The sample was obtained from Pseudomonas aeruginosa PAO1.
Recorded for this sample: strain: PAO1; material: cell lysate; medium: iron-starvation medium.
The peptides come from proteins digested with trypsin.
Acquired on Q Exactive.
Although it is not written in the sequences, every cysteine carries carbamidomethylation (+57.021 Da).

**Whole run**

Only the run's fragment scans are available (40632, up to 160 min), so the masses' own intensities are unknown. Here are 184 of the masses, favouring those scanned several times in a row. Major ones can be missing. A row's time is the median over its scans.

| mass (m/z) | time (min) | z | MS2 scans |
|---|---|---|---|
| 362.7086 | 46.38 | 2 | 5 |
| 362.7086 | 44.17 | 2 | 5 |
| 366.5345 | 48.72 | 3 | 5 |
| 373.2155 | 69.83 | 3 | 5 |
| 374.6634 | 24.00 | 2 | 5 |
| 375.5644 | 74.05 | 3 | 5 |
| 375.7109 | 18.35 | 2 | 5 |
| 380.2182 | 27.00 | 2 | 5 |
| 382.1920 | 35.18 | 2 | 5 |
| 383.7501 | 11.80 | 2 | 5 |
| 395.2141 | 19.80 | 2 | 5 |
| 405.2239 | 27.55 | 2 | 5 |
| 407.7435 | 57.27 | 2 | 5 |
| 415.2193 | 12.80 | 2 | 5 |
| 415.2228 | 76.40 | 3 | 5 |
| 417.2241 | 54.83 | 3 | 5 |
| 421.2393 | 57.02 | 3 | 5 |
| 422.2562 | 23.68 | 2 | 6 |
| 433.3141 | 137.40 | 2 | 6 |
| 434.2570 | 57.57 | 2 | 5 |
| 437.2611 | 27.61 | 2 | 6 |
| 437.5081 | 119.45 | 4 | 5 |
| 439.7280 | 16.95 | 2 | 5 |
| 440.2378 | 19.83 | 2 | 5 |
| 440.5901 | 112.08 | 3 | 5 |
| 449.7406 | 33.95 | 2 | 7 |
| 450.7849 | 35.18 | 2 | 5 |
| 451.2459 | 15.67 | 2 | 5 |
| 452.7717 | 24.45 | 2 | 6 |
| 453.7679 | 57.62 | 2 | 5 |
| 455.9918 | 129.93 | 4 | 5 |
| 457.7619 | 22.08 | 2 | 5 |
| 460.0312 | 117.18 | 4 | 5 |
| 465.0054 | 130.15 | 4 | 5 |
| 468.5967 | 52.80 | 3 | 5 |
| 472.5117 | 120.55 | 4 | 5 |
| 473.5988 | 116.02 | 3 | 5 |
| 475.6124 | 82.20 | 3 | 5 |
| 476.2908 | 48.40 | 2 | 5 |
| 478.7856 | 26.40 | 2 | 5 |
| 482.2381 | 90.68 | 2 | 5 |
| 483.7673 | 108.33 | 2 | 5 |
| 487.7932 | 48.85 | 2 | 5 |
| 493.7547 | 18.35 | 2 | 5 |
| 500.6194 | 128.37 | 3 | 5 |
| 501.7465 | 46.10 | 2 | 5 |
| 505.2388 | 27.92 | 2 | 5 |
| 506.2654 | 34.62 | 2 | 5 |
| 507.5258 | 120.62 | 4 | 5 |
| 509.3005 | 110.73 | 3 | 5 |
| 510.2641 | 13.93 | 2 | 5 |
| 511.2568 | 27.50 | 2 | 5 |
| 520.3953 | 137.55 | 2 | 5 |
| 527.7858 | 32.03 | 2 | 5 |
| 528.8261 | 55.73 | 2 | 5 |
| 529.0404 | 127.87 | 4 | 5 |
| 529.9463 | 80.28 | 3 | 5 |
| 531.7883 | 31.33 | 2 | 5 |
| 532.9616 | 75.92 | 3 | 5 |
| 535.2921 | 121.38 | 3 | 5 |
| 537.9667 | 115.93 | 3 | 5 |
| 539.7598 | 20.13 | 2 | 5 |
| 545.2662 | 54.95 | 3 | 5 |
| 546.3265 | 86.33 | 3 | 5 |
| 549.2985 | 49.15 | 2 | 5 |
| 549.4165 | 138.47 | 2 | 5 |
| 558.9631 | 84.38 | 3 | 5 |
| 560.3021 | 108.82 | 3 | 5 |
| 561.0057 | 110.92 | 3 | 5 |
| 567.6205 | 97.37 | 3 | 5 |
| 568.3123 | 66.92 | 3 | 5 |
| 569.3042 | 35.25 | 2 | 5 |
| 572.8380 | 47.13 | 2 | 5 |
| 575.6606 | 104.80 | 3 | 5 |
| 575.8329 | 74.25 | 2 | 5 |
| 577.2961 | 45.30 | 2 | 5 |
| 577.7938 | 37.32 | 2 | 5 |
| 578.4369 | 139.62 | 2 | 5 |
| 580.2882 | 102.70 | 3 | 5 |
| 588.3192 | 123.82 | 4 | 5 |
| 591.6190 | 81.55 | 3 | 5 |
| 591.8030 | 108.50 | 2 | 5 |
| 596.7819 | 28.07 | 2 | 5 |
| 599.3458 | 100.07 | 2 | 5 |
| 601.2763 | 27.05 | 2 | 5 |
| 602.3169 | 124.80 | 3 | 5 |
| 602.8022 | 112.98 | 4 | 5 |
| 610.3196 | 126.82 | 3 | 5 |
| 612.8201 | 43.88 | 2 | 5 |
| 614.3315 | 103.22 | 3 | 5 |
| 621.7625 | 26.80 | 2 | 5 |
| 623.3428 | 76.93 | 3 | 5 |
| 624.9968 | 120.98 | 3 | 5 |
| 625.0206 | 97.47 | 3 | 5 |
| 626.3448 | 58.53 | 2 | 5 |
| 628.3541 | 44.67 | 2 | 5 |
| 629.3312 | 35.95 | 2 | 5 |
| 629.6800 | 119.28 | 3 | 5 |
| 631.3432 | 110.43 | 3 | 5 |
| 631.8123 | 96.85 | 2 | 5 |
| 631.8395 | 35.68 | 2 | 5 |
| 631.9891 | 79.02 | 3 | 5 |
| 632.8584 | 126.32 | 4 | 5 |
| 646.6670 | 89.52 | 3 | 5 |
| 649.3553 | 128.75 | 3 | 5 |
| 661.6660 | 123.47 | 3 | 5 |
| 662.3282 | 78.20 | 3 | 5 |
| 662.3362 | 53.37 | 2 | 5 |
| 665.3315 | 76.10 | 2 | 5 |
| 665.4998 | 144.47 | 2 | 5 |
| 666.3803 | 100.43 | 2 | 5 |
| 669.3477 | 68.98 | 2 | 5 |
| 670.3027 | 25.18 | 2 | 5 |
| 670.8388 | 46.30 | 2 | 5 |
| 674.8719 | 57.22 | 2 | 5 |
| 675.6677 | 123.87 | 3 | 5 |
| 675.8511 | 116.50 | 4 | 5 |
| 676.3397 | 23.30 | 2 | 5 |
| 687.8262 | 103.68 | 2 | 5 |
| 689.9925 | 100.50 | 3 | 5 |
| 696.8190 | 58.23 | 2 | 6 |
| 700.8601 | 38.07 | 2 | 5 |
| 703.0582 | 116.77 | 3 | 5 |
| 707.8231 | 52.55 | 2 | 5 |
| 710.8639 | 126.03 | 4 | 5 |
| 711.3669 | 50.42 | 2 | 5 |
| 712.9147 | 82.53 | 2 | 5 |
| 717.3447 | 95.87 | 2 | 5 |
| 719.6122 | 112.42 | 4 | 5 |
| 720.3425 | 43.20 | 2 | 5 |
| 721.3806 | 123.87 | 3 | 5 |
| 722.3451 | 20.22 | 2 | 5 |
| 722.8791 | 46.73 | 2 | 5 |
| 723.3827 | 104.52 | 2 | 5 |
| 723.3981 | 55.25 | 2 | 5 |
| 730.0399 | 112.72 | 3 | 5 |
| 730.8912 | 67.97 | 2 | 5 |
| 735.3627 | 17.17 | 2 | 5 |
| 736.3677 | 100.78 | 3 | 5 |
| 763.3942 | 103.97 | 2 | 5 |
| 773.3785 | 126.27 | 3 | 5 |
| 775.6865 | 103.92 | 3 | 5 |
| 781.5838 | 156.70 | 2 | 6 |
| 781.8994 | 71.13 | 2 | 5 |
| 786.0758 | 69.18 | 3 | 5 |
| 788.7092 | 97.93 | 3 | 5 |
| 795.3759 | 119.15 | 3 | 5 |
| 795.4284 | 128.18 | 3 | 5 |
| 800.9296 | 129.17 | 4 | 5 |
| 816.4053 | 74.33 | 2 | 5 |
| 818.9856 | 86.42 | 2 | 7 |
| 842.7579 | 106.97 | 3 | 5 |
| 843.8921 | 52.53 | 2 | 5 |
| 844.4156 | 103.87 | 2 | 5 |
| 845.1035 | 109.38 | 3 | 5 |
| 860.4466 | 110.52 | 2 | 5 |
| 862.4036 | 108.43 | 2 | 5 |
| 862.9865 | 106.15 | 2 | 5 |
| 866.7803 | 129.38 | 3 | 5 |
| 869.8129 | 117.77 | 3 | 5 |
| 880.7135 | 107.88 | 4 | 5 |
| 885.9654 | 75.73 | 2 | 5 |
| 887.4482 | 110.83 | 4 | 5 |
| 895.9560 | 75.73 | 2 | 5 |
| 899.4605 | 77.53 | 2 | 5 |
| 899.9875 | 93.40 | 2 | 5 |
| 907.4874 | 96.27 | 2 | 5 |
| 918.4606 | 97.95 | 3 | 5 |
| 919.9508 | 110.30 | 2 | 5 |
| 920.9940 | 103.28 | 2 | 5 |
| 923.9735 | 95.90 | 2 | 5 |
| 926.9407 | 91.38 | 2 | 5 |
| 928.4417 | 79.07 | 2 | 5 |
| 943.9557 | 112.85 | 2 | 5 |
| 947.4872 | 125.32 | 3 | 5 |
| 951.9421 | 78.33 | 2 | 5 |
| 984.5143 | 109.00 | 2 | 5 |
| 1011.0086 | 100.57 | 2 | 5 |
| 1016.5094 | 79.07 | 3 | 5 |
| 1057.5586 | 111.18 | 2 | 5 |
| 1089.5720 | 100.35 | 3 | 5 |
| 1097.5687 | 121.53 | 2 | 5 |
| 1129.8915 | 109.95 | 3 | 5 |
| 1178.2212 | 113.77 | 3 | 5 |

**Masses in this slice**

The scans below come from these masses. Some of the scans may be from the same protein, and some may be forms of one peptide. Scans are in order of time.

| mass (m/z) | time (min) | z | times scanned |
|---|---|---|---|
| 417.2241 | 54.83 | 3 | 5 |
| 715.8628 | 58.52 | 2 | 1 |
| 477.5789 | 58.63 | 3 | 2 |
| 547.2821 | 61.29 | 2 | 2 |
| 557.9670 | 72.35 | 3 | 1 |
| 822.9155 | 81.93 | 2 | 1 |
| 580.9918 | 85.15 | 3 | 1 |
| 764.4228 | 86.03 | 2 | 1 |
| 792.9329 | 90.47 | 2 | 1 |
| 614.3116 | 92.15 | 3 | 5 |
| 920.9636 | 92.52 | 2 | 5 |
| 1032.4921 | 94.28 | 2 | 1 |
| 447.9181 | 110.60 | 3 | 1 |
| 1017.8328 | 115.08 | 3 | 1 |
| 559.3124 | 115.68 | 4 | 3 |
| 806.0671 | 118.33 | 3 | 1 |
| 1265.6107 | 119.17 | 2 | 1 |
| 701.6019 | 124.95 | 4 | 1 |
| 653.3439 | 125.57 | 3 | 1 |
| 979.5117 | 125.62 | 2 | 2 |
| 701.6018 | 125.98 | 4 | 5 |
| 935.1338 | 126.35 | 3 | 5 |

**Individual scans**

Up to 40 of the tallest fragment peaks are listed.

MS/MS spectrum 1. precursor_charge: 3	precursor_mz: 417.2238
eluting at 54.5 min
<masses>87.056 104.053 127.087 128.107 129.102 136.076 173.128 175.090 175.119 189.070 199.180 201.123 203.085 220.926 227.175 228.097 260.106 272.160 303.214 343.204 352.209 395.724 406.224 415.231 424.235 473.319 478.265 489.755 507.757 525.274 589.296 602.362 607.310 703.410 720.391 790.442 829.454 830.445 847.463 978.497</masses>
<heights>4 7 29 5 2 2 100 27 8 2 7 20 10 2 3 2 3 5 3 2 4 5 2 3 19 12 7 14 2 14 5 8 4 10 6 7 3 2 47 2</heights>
Fragment matches: a2 = 173.13; y8 = 847.46; internal-AM-CO = 175.09; b2 = 201.12; y8++ = 424.24; y10++ = 525.27; y9++ = 489.76; y4 = 473.32; y6 = 703.41; internal-AM = 203.09; y5 = 602.36; y1 = 175.12; immonium M = 104.05; y7 = 790.44; y7++ = 395.72; b3 = 272.16; y6++ = 352.21; internal-AMG = 260.11; y8-H2O = 829.45; y2 = 303.21; y8-H2O++ = 415.23; internal-MG = 189.07; y6-H2O++ = 343.20; y9 = 978.50
Likeliest peptide: SIAMGSTEGLKR
Probability correct: 99%
Protein: ATP synthase subunit beta (atpD, Q9HT20)

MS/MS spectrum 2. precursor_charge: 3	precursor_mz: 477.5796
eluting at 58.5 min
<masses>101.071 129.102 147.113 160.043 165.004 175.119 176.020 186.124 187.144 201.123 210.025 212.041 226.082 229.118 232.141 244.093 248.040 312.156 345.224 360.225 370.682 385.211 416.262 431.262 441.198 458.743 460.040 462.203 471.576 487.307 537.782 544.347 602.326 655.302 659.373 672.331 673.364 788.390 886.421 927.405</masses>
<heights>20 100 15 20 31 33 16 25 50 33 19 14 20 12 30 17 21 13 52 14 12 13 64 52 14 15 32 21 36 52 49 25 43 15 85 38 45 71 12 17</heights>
Fragment matches: y8 = 788.39; y4 = 416.26; y3 = 345.22; y11++ = 537.78; y7 = 673.36; y6 = 602.33; prec-H2O+++ = 471.58; internal-DI-CO = 201.12; y1 = 175.12; y2 = 232.14; internal-GK = 186.12; b2-H2O = 226.08; a1 = 101.07; b9-NH3 = 927.41; b2 = 244.09; y9++ = 458.74; b4-NH3 = 441.20; b7-H2O++ = 370.68; internal-DI = 229.12
Likeliest peptide: QDITGKDADAALGR
Probability correct: 99%
Protein: Serine hydroxymethyltransferase 3 (glyA3, Q9HVI7)
Probable second peptide in the scan: VKADNSGVDLANVK (3+, m/z 477.26): y1 = 147.11; y3 = 360.23; y4 = 431.26; y5 = 544.35; y6 = 659.37; b7 = 672.33; b9 = 886.42

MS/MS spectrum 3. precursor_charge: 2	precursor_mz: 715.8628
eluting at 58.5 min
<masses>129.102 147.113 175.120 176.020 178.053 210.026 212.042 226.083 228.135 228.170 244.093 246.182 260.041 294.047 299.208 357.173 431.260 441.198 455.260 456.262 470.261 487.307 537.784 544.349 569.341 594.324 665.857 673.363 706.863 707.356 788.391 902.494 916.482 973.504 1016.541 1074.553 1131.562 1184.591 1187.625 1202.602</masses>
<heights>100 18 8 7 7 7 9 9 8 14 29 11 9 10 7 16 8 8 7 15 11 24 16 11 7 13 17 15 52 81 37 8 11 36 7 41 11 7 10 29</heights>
The same neutral mass as scan 2, in a different charge state and at about the same time. Shared peaks include that scan's b2, y1, y7, y8 and y11++.
Fragment matches: prec-NH3++ = 707.36; prec-H2O++ = 706.86; y11 = 1074.55; y8 = 788.39; y10 = 973.50; b2 = 244.09; y5 = 487.31; b3 = 357.17; y11++ = 537.78; y7 = 673.36; y12++ = 594.32; y9 = 916.48; y12 = 1187.63; b2-H2O = 226.08; b4-NH3 = 441.20; y1 = 175.12
Likeliest peptide: QDITGKDADAALGR
Probability correct: 99%
Protein: Serine hydroxymethyltransferase 3 (glyA3, Q9HVI7)
Probable second peptide in the scan: VKADNSGVDLANVK (2+, m/z 715.39): y1 = 147.11; b2 = 228.17; y2 = 246.18; b3 = 299.21; y4 = 431.26; y5 = 544.35; y9 = 902.49; y10 = 1016.54; y11 = 1131.56; b12 = 1184.59; y12 = 1202.60

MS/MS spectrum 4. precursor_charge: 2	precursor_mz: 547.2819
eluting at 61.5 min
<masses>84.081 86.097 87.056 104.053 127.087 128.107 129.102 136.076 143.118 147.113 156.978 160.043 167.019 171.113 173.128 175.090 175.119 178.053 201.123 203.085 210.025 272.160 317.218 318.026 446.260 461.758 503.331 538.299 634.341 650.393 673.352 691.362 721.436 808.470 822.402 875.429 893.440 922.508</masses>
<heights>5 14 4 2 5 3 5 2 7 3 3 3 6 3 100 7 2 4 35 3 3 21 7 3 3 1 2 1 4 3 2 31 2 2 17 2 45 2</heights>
Against scan 1, the neutral mass is about 156.10 Da lighter. Recurring here: scan 1's b2 and b3. Shifted by that mass: scan 1's y2 to 147.11 (y1 here), y4 to 317.22 (y3 here), y5 to 446.26 (y4 here), y7 to 634.34 (y6 here), y8 to 691.36 (y7 here).
Fragment matches: a2 = 173.13; y9 = 893.44; b2 = 201.12; y7 = 691.36; b3 = 272.16; y8 = 822.40; immonium L/I = 86.10; internal-AM-CO = 175.09; y3 = 317.22; y1-H2O = 129.10; immonium K-NH3 = 84.08; y6 = 634.34; y1 = 147.11; y4 = 446.26; internal-AM = 203.09; immonium M = 104.05; y9-H2O = 875.43; y7-H2O = 673.35
Likeliest peptide: SIAMGSTEGLK
Probability correct: 99%
Protein: ATP synthase subunit beta (atpD, Q9HT20)
Probable second peptide in the scan: GLNSAFTVRK (2+, m/z 546.81): b2 = 171.11; y4 = 503.33; y6 = 721.44; y7 = 808.47; y8 = 922.51

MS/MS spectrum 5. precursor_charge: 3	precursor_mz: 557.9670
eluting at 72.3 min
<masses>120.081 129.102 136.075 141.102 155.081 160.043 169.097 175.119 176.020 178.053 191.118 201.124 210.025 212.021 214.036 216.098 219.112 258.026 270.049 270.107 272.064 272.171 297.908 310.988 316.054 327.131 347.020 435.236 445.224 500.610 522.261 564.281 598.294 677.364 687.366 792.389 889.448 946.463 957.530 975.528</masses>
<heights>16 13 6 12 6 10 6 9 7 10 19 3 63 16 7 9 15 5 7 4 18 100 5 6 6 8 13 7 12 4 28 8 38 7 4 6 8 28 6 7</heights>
Fragment matches: y2 = 272.17; y5 = 598.29; a2 = 191.12; immonium F = 120.08; b2 = 219.11; y1 = 175.12; internal-PND = 327.13; b9 = 975.53
Likeliest peptide: AFITVNKNSVPNDPR
Probability correct: 90%
Protein: Serine hydroxymethyltransferase 3 (glyA3, Q9HVI7)

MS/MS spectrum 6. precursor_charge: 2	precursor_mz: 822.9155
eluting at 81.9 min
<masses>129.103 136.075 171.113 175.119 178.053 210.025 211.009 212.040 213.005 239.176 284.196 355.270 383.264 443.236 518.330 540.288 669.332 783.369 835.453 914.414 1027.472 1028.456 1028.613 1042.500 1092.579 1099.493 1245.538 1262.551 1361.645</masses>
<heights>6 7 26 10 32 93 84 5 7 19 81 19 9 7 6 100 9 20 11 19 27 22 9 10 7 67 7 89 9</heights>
Fragment matches: y5 = 540.29; y11 = 1262.55; b3 = 284.20; y10 = 1099.49; b2 = 171.11; y7 = 783.37; y8 = 914.41; a4 = 355.27; y1 = 175.12; b4 = 383.26; y6 = 669.33; immonium Y = 136.08; y4 = 443.24; y11-NH3 = 1245.54
Likeliest peptide: VALVYGQMNEPPGNR
Probability correct: 99%
Protein: ATP synthase subunit beta (atpD, Q9HT20)

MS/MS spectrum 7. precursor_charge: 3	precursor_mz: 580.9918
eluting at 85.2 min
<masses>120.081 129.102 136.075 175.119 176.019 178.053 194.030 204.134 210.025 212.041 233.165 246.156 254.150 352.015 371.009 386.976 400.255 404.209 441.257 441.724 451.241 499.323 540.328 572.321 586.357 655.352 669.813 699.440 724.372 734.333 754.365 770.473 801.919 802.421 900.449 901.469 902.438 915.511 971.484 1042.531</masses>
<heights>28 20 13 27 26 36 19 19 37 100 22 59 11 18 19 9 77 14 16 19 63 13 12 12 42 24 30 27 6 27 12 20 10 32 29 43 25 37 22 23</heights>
Fragment matches: y4 = 400.26; y6 = 586.36; b9 = 900.45; y7 = 699.44; b6 = 655.35; b11 = 1042.53; b10 = 971.48; y1-H2O = 129.10; y8 = 770.47; b9-H2O++ = 441.72; y2 = 204.13; b4 = 441.26; y5 = 499.32; b5 = 540.33; internal-PVG = 254.15; b7-H2O = 724.37
Likeliest peptide: RGLNVDSTGAAISVPVGK
Probability correct: 99%
Protein: ATP synthase subunit beta (atpD, Q9HT20)

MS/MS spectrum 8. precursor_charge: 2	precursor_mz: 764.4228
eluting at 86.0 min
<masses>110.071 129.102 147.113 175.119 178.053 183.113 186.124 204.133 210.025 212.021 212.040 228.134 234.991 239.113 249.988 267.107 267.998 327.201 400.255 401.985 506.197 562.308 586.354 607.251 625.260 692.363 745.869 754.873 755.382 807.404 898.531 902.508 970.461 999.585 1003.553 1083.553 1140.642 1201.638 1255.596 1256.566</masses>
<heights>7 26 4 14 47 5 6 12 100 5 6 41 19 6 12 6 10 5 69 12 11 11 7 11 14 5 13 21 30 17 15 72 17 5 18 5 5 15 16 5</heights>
Against scan 7, the neutral mass is about 213.12 Da lighter. The peaks in common include that scan's y2, y4 and y6. Shifted by that mass: that scan's b4 to 228.13 (b2 here), b5 to 327.20 (b3 here).
Fragment matches: y4 = 400.26; b2 = 228.13; y1-H2O = 129.10; y13 = 1201.64; y10 = 898.53; y2 = 204.13; y6 = 586.35; y2-H2O = 186.12; y11 = 999.59; b3 = 327.20; y1 = 147.11
Likeliest peptide: LNVDSTGAAISVPVGK
Probability correct: 99%
Protein: ATP synthase subunit beta (atpD, Q9HT20)

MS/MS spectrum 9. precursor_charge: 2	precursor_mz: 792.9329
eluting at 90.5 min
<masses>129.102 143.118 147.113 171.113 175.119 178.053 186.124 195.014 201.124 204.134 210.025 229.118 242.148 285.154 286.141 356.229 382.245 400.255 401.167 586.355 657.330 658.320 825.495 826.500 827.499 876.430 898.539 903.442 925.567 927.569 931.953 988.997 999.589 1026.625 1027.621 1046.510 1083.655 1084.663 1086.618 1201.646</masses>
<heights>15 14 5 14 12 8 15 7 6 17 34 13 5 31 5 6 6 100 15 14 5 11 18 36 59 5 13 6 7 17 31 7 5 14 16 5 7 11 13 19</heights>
Relative to scan 8, the neutral mass is about 57.02 Da heavier. Recurring here: scan 8's y1, y2, y4, y6, y10, y11 and y13. Shifted by that mass: scan 8's b2 to 285.15 (b3 here).
Fragment matches: y4 = 400.26; b3 = 285.15; y13 = 1201.65; y2 = 204.13; y1-H2O = 129.10; y2-H2O = 186.12; y6 = 586.36; b2 = 171.11; a2 = 143.12; y12 = 1086.62; y10 = 898.54; y4-H2O = 382.25; y1 = 147.11; y11 = 999.59
Likeliest peptide: GLNVDSTGAAISVPVGK
Probability correct: 95%
Protein: ATP synthase subunit beta (atpD, Q9HT20)

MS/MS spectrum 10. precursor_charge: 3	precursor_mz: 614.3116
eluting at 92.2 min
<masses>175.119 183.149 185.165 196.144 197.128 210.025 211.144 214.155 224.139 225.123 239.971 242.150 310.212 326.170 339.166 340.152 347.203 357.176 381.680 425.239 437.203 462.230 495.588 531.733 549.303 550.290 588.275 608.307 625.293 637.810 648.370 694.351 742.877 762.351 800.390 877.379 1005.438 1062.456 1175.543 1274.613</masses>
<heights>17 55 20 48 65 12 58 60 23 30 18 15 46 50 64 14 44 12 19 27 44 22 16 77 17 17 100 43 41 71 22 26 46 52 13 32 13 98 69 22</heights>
Fragment matches: y10++ = 588.28; y9 = 1062.46; y9++ = 531.73; y11++ = 637.81; y10 = 1175.54; b3-H2O = 339.17; a2 = 214.16; internal-PL = 211.14; internal-PL-CO = 183.15; y6 = 762.35; internal-LDP = 326.17; y13++ = 742.88; internal-PLV = 310.21; y3 = 347.20; b4-NH3 = 437.20; prec-H2O+++ = 608.31; y5 = 625.29; y7 = 877.38; b2-NH3 = 225.12; internal-DPLV = 425.24; y12++ = 694.35; b2-H2O = 224.14; b6-H2O = 648.37; y4 = 462.23; y11 = 1274.61; y6++ = 381.68; b5-NH3 = 550.29; b5-H2O = 549.30; y1 = 175.12; y13+++ = 495.59; b2 = 242.15; b3-NH3 = 340.15; y8 = 1005.44; y14++ = 800.39; b3 = 357.18
Likeliest peptide: QLDPLVIGQDHYDTAR
Probability correct: 99%
Protein: ATP synthase subunit beta (atpD, Q9HT20)

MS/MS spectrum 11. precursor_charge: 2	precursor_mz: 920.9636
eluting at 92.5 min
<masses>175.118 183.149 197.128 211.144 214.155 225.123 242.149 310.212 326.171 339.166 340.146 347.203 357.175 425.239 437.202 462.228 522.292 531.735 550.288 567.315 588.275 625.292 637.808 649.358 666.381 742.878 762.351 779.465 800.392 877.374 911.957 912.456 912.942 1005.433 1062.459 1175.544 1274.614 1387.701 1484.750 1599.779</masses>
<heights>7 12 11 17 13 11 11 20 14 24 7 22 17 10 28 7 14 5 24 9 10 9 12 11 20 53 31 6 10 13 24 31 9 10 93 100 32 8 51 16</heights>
The same neutral mass as scan 10, in a different charge state and at about the same time. Shared peaks include that scan's y9, y9++, y10, y10++, y11, y11++, y13++ and y14++.
Fragment matches: y10 = 1175.54; y9 = 1062.46; y13++ = 742.88; y13 = 1484.75; y11 = 1274.61; prec-NH3++ = 912.46; y6 = 762.35; b4-NH3 = 437.20; b3-H2O = 339.17; prec-H2O++ = 911.96; b5-NH3 = 550.29; y3 = 347.20; b6 = 666.38; internal-PLV = 310.21; b3 = 357.18; internal-PL = 211.14; y14 = 1599.78; internal-LDP = 326.17; y7 = 877.37; a2 = 214.16; internal-PL-CO = 183.15; y11++ = 637.81; b2-NH3 = 225.12; b2 = 242.15; b6-NH3 = 649.36; internal-DPLV = 425.24; y10++ = 588.28; y8 = 1005.43; y14++ = 800.39; b5 = 567.32; y5 = 625.29; y12 = 1387.70; b3-NH3 = 340.15; y4 = 462.23; y1 = 175.12; b7 = 779.47; y9++ = 531.74
Likeliest peptide: QLDPLVIGQDHYDTAR
Probability correct: 99%
Protein: ATP synthase subunit beta (atpD, Q9HT20)

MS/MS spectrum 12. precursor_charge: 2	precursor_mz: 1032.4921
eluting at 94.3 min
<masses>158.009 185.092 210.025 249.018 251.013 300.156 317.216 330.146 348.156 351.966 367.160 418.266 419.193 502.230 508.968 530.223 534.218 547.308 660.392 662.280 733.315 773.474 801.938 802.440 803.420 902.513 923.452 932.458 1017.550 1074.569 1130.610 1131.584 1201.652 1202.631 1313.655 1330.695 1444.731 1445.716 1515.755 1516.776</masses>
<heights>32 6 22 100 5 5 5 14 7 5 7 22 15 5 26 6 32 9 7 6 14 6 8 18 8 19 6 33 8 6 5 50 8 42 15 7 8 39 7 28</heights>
Fragment matches: y11 = 1131.58; y12 = 1202.63; y14 = 1445.72; y18++ = 932.46; internal-PSYAD = 534.22; y15 = 1516.78; y4 = 418.27; y8 = 902.51; y13-NH3 = 1313.66; internal-APSY = 419.19; internal-PSY-H2O = 330.15; y5 = 547.31; y9 = 1017.55; y13 = 1330.70; internal-PSY = 348.16; b4-H2O = 367.16; y6 = 660.39; internal-PS = 185.09; y18-H2O++ = 923.45; internal-PSYADQ = 662.28; y7 = 773.47; y10 = 1074.57; b5-H2O = 530.22; y3 = 317.22
Likeliest peptide: EAPSYADQAGGN[Deamidated]ELLETGIK
Probability correct: 99%
Protein: ATP synthase subunit beta (atpD, Q9HT20)

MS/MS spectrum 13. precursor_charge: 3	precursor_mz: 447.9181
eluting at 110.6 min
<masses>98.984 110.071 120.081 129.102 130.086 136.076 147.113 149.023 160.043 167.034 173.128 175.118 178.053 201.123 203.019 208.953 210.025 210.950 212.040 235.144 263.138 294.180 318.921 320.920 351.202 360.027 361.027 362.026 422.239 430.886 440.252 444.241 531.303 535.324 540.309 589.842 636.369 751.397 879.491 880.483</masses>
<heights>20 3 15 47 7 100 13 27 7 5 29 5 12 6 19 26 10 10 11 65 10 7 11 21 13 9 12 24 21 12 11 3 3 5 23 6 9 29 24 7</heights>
Fragment matches: immonium Y = 136.08; a2 = 235.14; y1-H2O = 129.10; y7 = 751.40; internal-SL-CO = 173.13; y8 = 879.49; y10++ = 540.31; y4 = 422.24; immonium F = 120.08; y1 = 147.11; y3 = 351.20; y8++ = 440.25; b2 = 263.14; y6 = 636.37; y1-NH3 = 130.09; y2 = 294.18; y11++ = 589.84; internal-SL = 201.12; y5 = 535.32; y10-H2O++ = 531.30; internal-SLKD = 444.24
Likeliest peptide: YVSLKDTIAGFK
Probability correct: 99%
Protein: ATP synthase subunit beta (atpD, Q9HT20)

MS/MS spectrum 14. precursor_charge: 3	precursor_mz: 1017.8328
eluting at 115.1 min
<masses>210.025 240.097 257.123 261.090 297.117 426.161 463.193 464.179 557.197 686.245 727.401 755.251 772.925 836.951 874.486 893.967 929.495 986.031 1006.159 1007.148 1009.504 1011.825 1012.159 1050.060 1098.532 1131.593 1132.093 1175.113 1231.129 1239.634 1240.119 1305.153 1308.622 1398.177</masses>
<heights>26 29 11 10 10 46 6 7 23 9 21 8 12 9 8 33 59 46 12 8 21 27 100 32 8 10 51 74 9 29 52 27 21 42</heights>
Fragment matches: prec-NH3+++ = 1012.16; y21++ = 1175.11; y17++ = 929.50; y18++ = 986.03; b4-NH3 = 426.16; y25++ = 1398.18; y16++ = 893.97; y19++ = 1050.06; y22++ = 1239.63; b2-NH3 = 240.10; prec-H2O+++ = 1011.83; y23++ = 1305.15; b5-NH3 = 557.20; y14++ = 772.93; b2 = 257.12; y20++ = 1131.59; internal-EM = 261.09; b3-NH3 = 297.12; y15++ = 836.95; y22-NH3++ = 1231.13; b6-NH3 = 686.25
Likeliest peptide: QQGEMESYQLANQACILRPSMTGVLAR
Probability correct: 90%
Protein: Probable transcriptional regulator (PA4135, Q9HWP6)

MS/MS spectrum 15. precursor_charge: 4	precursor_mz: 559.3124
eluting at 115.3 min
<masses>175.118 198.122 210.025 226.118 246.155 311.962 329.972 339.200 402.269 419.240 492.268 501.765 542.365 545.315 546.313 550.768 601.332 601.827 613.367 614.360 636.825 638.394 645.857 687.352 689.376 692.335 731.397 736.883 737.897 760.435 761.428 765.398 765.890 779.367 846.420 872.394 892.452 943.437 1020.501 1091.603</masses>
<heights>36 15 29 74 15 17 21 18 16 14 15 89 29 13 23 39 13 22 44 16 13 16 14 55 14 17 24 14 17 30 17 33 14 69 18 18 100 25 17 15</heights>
Fragment matches: b6 = 613.37; b7 = 760.44; y11++ = 546.31; y12-NH3++ = 601.83; b3-NH3 = 339.20; y15++ = 737.90; y6 = 638.39; y4 = 402.27; y15+++ = 492.27; y11 = 1091.60; y14++ = 689.38; y13++ = 645.86; y12-H2O++ = 601.33
Likeliest peptide: KLNSAVFPSAQGGPLEHVIAAK
Probability correct: 90%
Protein: Serine hydroxymethyltransferase 3 (glyA3, Q9HVI7)

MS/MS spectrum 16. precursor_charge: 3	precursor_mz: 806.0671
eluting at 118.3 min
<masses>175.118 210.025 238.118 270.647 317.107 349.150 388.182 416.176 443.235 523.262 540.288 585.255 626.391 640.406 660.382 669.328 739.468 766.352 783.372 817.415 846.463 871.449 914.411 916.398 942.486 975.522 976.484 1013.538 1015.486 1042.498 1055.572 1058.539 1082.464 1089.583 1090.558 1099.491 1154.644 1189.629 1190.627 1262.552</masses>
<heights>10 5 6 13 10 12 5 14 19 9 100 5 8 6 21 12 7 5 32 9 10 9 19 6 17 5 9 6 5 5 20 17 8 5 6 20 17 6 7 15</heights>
Compared with scan 6, the neutral mass is about 771.36 Da heavier. Shared peaks include that scan's y1, y4, y5, y6, y7, y8, y10 and y11. Moved by the same mass: that scan's b2 to 942.49 (b9 here), b3 to 1055.57 (b10 here), b4 to 1154.64 (b11 here).
Fragment matches: y5 = 540.29; y7 = 783.37; b10 = 1055.57; y10 = 1099.49; y8 = 914.41; y4 = 443.24; b9 = 942.49; b11 = 1154.64; y11 = 1262.55; b4 = 416.18; y5++ = 270.65; internal-YGQ = 349.15; y6 = 669.33; y1 = 175.12; b3 = 317.11; b8 = 871.45; b15++ = 817.42; y5-NH3 = 523.26; y10-NH3 = 1082.46; a4 = 388.18; y7-NH3 = 766.35
Likeliest peptide: DSNVLDKVALVYGQMNEPPGNR
Probability correct: 99%
Protein: ATP synthase subunit beta (atpD, Q9HT20)

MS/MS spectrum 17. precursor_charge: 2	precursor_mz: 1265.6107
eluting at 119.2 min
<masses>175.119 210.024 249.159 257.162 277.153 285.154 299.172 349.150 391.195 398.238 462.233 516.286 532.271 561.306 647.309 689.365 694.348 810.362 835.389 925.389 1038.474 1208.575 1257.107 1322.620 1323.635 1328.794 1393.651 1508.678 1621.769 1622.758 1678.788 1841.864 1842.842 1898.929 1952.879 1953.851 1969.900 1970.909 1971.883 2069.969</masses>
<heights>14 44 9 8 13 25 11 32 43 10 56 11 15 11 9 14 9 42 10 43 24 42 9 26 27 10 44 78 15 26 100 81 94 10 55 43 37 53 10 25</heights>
Fragment matches: y15 = 1678.79; y16 = 1841.86; y13 = 1508.68; b4 = 462.23; y17-NH3 = 1952.88; y17 isotope = 1970.91; y12 = 1393.65; y7 = 925.39; b3 = 391.20; b11 = 1208.58; y6 = 810.36; y17 = 1969.90; internal-YNA = 349.15; b12 = 1322.62; internal-NAV = 285.15; y8 = 1038.47; y4 = 532.27; y14 = 1621.77; b6 = 689.37; y1 = 175.12; b2 = 277.15; internal-AVQ = 299.17; b5 = 561.31; internal-NGLI = 398.24; b7-NH3 = 835.39; prec-NH3++ = 1257.11; a2 = 249.16; y5 = 647.31
Likeliest peptide: LYNAVQYGIDANGLIDYDEVER
Probability correct: 99%
Protein: Serine hydroxymethyltransferase 3 (glyA3, Q9HVI7)

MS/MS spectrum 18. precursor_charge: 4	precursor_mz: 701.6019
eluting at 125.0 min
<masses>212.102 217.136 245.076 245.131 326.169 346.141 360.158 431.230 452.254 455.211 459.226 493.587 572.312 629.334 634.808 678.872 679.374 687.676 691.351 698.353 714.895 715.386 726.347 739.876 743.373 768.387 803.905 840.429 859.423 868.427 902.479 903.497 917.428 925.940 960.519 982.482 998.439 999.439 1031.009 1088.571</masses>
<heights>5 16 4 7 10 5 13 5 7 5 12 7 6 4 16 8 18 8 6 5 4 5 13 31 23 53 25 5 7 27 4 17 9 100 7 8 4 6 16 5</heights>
Fragment matches: y16++ = 925.94; y13++ = 768.39; y12++ = 739.88; y15++ = 868.43; y14++ = 803.91; b7 = 743.37; y10++ = 634.81; a2 = 217.14; y18++ = 1031.01; b7-NH3 = 726.35; b3 = 360.16; b4 = 459.23; y5-NH3++ = 326.17; y16-NH3++ = 917.43; y18+++ = 687.68; y17++ = 982.48; y12+++ = 493.59; b2 = 245.13; y15-H2O++ = 859.42; y11++ = 691.35; b5 = 572.31; internal-MDV = 346.14; b8 = 840.43; a4 = 431.23; internal-PIDE = 455.21; internal-NP = 212.10; internal-DE = 245.08; b6 = 629.33
Likeliest peptide: IMDVLGNPIDEAGPIGEEERWGIHR
Probability correct: 99%
Protein: ATP synthase subunit beta (atpD, Q9HT20)

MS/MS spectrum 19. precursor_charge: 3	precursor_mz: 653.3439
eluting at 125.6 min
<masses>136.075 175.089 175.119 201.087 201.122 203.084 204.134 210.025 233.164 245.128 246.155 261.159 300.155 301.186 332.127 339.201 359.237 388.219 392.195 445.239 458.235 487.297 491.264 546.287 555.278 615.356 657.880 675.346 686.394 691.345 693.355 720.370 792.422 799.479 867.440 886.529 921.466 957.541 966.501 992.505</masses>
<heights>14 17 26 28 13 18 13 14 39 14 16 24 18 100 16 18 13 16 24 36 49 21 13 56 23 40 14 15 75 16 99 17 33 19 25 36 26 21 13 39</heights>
Fragment matches: y3 = 301.19; y7 = 693.36; y6 = 546.29; b4-H2O = 458.24; a2 = 233.16; y10 = 992.51; y5 = 445.24; y8 = 792.42; internal-AE = 201.09; y9 = 921.47; b7 = 867.44; internal-PFF = 392.20; b2 = 261.16; internal-VAE = 300.16; b6 = 720.37; internal-PFFVAE = 691.35; y4 = 388.22; y7-H2O = 675.35; internal-PF = 245.13; internal-LS = 201.12; y2 = 204.13; internal-PFFV = 491.26; b8 = 966.50
Likeliest peptide: FLSQPFFVAEVFTGSPGK
Probability correct: 90%
Protein: ATP synthase subunit beta (atpD, Q9HT20)
Probable second peptide in the scan: MAEPLQTDLASLAQQLAR (3+, m/z 652.68): y1 = 175.12; b2 = 203.08; y2 = 246.16; b3 = 332.13; y3 = 359.24; y4 = 487.30; y5 = 615.36; y6 = 686.39; y7 = 799.48; y9 = 957.54

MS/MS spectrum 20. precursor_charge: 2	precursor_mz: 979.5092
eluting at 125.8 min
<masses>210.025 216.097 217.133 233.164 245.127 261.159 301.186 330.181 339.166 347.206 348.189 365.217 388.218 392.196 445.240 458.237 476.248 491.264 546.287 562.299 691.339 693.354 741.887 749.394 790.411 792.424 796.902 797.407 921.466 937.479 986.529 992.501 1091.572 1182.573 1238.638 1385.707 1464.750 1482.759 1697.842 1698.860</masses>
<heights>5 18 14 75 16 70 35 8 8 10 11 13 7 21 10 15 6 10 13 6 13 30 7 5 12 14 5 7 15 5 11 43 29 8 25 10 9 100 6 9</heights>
The same neutral mass as scan 19, at another charge and at about the same time. Recurring here: scan 19's y3, y4, y5, y6, y7, y8, y9 and y10.
Fragment matches: y14 = 1482.76; a2 = 233.16; b2 = 261.16; y10 = 992.50; y3 = 301.19; y7 = 693.35; y11 = 1091.57; y12 = 1238.64; internal-PFF = 392.20; internal-SQ = 216.10; internal-PF = 245.13; y9 = 921.47; b4-H2O = 458.24; y8 = 792.42; internal-PF-CO = 217.13; internal-PFFVAE = 691.34; y6 = 546.29; b3 = 348.19; internal-PFFV = 491.26; y5 = 445.24; y13 = 1385.71; y14-H2O = 1464.75; b3-H2O = 330.18; y15-H2O++ isotope = 797.41; y4 = 388.22; y14++ = 741.89; y16 = 1697.84; b4 = 476.25; internal-PFFVA = 562.30; y15-H2O++ = 796.90
Likeliest peptide: FLSQPFFVAEVFTGSPGK
Probability correct: 99%
Protein: ATP synthase subunit beta (atpD, Q9HT20)

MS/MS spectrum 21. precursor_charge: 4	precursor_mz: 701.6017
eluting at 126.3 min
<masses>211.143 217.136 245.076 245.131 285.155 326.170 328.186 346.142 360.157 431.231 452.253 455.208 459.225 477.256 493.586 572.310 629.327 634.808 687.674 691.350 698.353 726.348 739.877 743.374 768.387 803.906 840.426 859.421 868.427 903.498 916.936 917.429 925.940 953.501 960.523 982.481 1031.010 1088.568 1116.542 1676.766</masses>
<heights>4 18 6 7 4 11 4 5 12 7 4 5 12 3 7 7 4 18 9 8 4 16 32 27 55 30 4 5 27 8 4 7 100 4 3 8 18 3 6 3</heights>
Same precursor as scan 18. The peaks in common include scan 18's y12+++, y13++, y14++, y15++, y16++, y17++, y18++ and y18+++.
Fragment matches: y16++ = 925.94; y13++ = 768.39; y12++ = 739.88; y14++ = 803.91; b7 = 743.37; y15++ = 868.43; y18++ = 1031.01; y10++ = 634.81; a2 = 217.14; b7-NH3 = 726.35; b3 = 360.16; b4 = 459.23; y5-NH3++ = 326.17; y18+++ = 687.67; y11++ = 691.35; y17++ = 982.48; b2 = 245.13; y12+++ = 493.59; y16-NH3++ = 917.43; b5 = 572.31; a4 = 431.23; internal-DE = 245.08; y20++ = 1116.54; y15-H2O++ = 859.42; internal-MDV = 346.14; b8 = 840.43; y16-H2O++ = 916.94; internal-PI = 211.14; internal-LGN = 285.16; b6 = 629.33; internal-DVL = 328.19; b9 = 953.50; y7++ = 477.26
Likeliest peptide: IMDVLGNPIDEAGPIGEEERWGIHR
Probability correct: 99%
Protein: ATP synthase subunit beta (atpD, Q9HT20)

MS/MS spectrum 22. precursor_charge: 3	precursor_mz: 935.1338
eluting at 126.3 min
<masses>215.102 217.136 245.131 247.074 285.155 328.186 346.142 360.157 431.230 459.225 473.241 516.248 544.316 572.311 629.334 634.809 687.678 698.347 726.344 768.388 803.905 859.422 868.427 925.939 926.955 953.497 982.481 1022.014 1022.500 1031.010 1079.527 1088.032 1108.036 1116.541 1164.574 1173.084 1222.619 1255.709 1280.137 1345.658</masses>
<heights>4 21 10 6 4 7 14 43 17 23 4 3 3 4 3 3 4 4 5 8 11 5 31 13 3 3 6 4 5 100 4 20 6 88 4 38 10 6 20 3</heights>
Same neutral mass as scan 18, at another charge. Shared peaks include scan 18's b6, y10++, y13++, y14++, y15++, y16++, y17++ and y18++.
Fragment matches: y18++ = 1031.01; y20++ = 1116.54; b3 = 360.16; y21++ = 1173.08; y15++ = 868.43; b4 = 459.23; a2 = 217.14; y23++ = 1280.14; y19++ = 1088.03; a4 = 431.23; internal-MDV = 346.14; y16++ = 925.94; y14++ = 803.91; b2 = 245.13; y22++ = 1222.62; y13++ = 768.39; internal-DVL = 328.19; internal-MD = 247.07; y20-NH3++ = 1108.04; y17++ = 982.48; y18-NH3++ = 1022.50; y15-H2O++ = 859.42; b7-NH3 = 726.34; b5 = 572.31; y19-NH3++ = 1079.53; y21-NH3++ = 1164.57; internal-LGN = 285.16; internal-DV = 215.10; b6 = 629.33; y10++ = 634.81; a5 = 544.32; y24++ = 1345.66
Likeliest peptide: IMDVLGNPIDEAGPIGEEERWGIHR
Probability correct: 99%
Protein: ATP synthase subunit beta (atpD, Q9HT20)

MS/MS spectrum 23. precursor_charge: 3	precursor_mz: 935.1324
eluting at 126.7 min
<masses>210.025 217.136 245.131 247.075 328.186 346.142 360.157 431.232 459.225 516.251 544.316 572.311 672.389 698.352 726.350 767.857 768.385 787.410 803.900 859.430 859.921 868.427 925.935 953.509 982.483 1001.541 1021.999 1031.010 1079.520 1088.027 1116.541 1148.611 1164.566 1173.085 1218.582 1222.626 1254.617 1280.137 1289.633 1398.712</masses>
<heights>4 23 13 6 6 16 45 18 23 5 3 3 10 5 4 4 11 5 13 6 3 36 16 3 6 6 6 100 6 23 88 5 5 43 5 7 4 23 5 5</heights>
Same neutral mass as scan 21, at another charge and at about the same time. Shared peaks include scan 21's b9, y13++, y14++, y15++, y16++, y17++, y18++ and y20++.
Fragment matches: y18++ = 1031.01; y20++ = 1116.54; b3 = 360.16; y21++ = 1173.09; y15++ = 868.43; a2 = 217.14; y23++ = 1280.14; y19++ = 1088.03; b4 = 459.23; a4 = 431.23; internal-MDV = 346.14; y16++ = 925.94; y14++ = 803.90; b2 = 245.13; y13++ = 768.39; y22++ = 1222.63; y17++ = 982.48; internal-MD = 247.08; internal-DVL = 328.19; y18-H2O++ = 1022.00; y15-H2O++ = 859.43; y19-NH3++ = 1079.52; y21-NH3++ = 1164.57; b7-NH3 = 726.35; a5 = 544.32; y15-NH3++ = 859.92; b5 = 572.31; b9 = 953.51
Likeliest peptide: IMDVLGNPIDEAGPIGEEERWGIHR
Probability correct: 90%
Protein: ATP synthase subunit beta (atpD, Q9HT20)

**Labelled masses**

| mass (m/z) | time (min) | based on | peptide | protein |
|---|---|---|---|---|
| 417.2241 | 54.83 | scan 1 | SIAMGSTEGLKR | atpD |
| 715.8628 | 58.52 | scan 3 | QDITGKDADAALGR | glyA3 |
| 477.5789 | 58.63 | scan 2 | QDITGKDADAALGR | glyA3 |
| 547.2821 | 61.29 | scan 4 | SIAMGSTEGLK | atpD |
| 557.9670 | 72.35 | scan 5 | AFITVNKNSVPNDPR | glyA3 |
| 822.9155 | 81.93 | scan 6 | VALVYGQMNEPPGNR | atpD |
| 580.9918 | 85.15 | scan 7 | RGLNVDSTGAAISVPVGK | atpD |
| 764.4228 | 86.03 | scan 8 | LNVDSTGAAISVPVGK | atpD |
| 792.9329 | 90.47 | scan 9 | GLNVDSTGAAISVPVGK | atpD |
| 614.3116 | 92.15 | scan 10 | QLDPLVIGQDHYDTAR | atpD |
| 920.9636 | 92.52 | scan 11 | QLDPLVIGQDHYDTAR | atpD |
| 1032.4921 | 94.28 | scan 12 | EAPSYADQAGGN[Deamidated]ELLETGIK | atpD |
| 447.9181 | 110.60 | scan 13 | YVSLKDTIAGFK | atpD |
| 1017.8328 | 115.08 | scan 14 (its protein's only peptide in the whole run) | QQGEMESYQLANQACILRPSMTGVLAR | Probable transcriptional regulator (Q9HWP6) (rests on one peptide) |
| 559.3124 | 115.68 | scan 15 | KLNSAVFPSAQGGPLEHVIAAK | glyA3 |
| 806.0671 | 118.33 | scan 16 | DSNVLDKVALVYGQMNEPPGNR | atpD |
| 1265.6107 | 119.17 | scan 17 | LYNAVQYGIDANGLIDYDEVER | glyA3 |
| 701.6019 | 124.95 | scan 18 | IMDVLGNPIDEAGPIGEEERWGIHR | atpD |
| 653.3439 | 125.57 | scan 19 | FLSQPFFVAEVFTGSPGK | atpD |
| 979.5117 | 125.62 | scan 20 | FLSQPFFVAEVFTGSPGK | atpD |
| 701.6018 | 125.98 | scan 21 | IMDVLGNPIDEAGPIGEEERWGIHR | atpD |
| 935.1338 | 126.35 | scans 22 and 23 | IMDVLGNPIDEAGPIGEEERWGIHR | atpD |

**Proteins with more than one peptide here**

- Scans 1, 4, 6, 7, 8, 9, 10, 11, 12, 13, 16, 18, 19, 20, 21, 22 and 23: 12 peptides of ATP synthase subunit beta (atpD, Q9HT20). These scans cover residues 52-80, 86-130, 194-215, 342-357 and 398-427 of its 458 residues.
- Scans 2, 3, 5, 15 and 17: 4 peptides of Serine hydroxymethyltransferase 3 (glyA3, Q9HVI7). These scans cover residues 139-160, 250-271 and 325-353 of its 417 residues.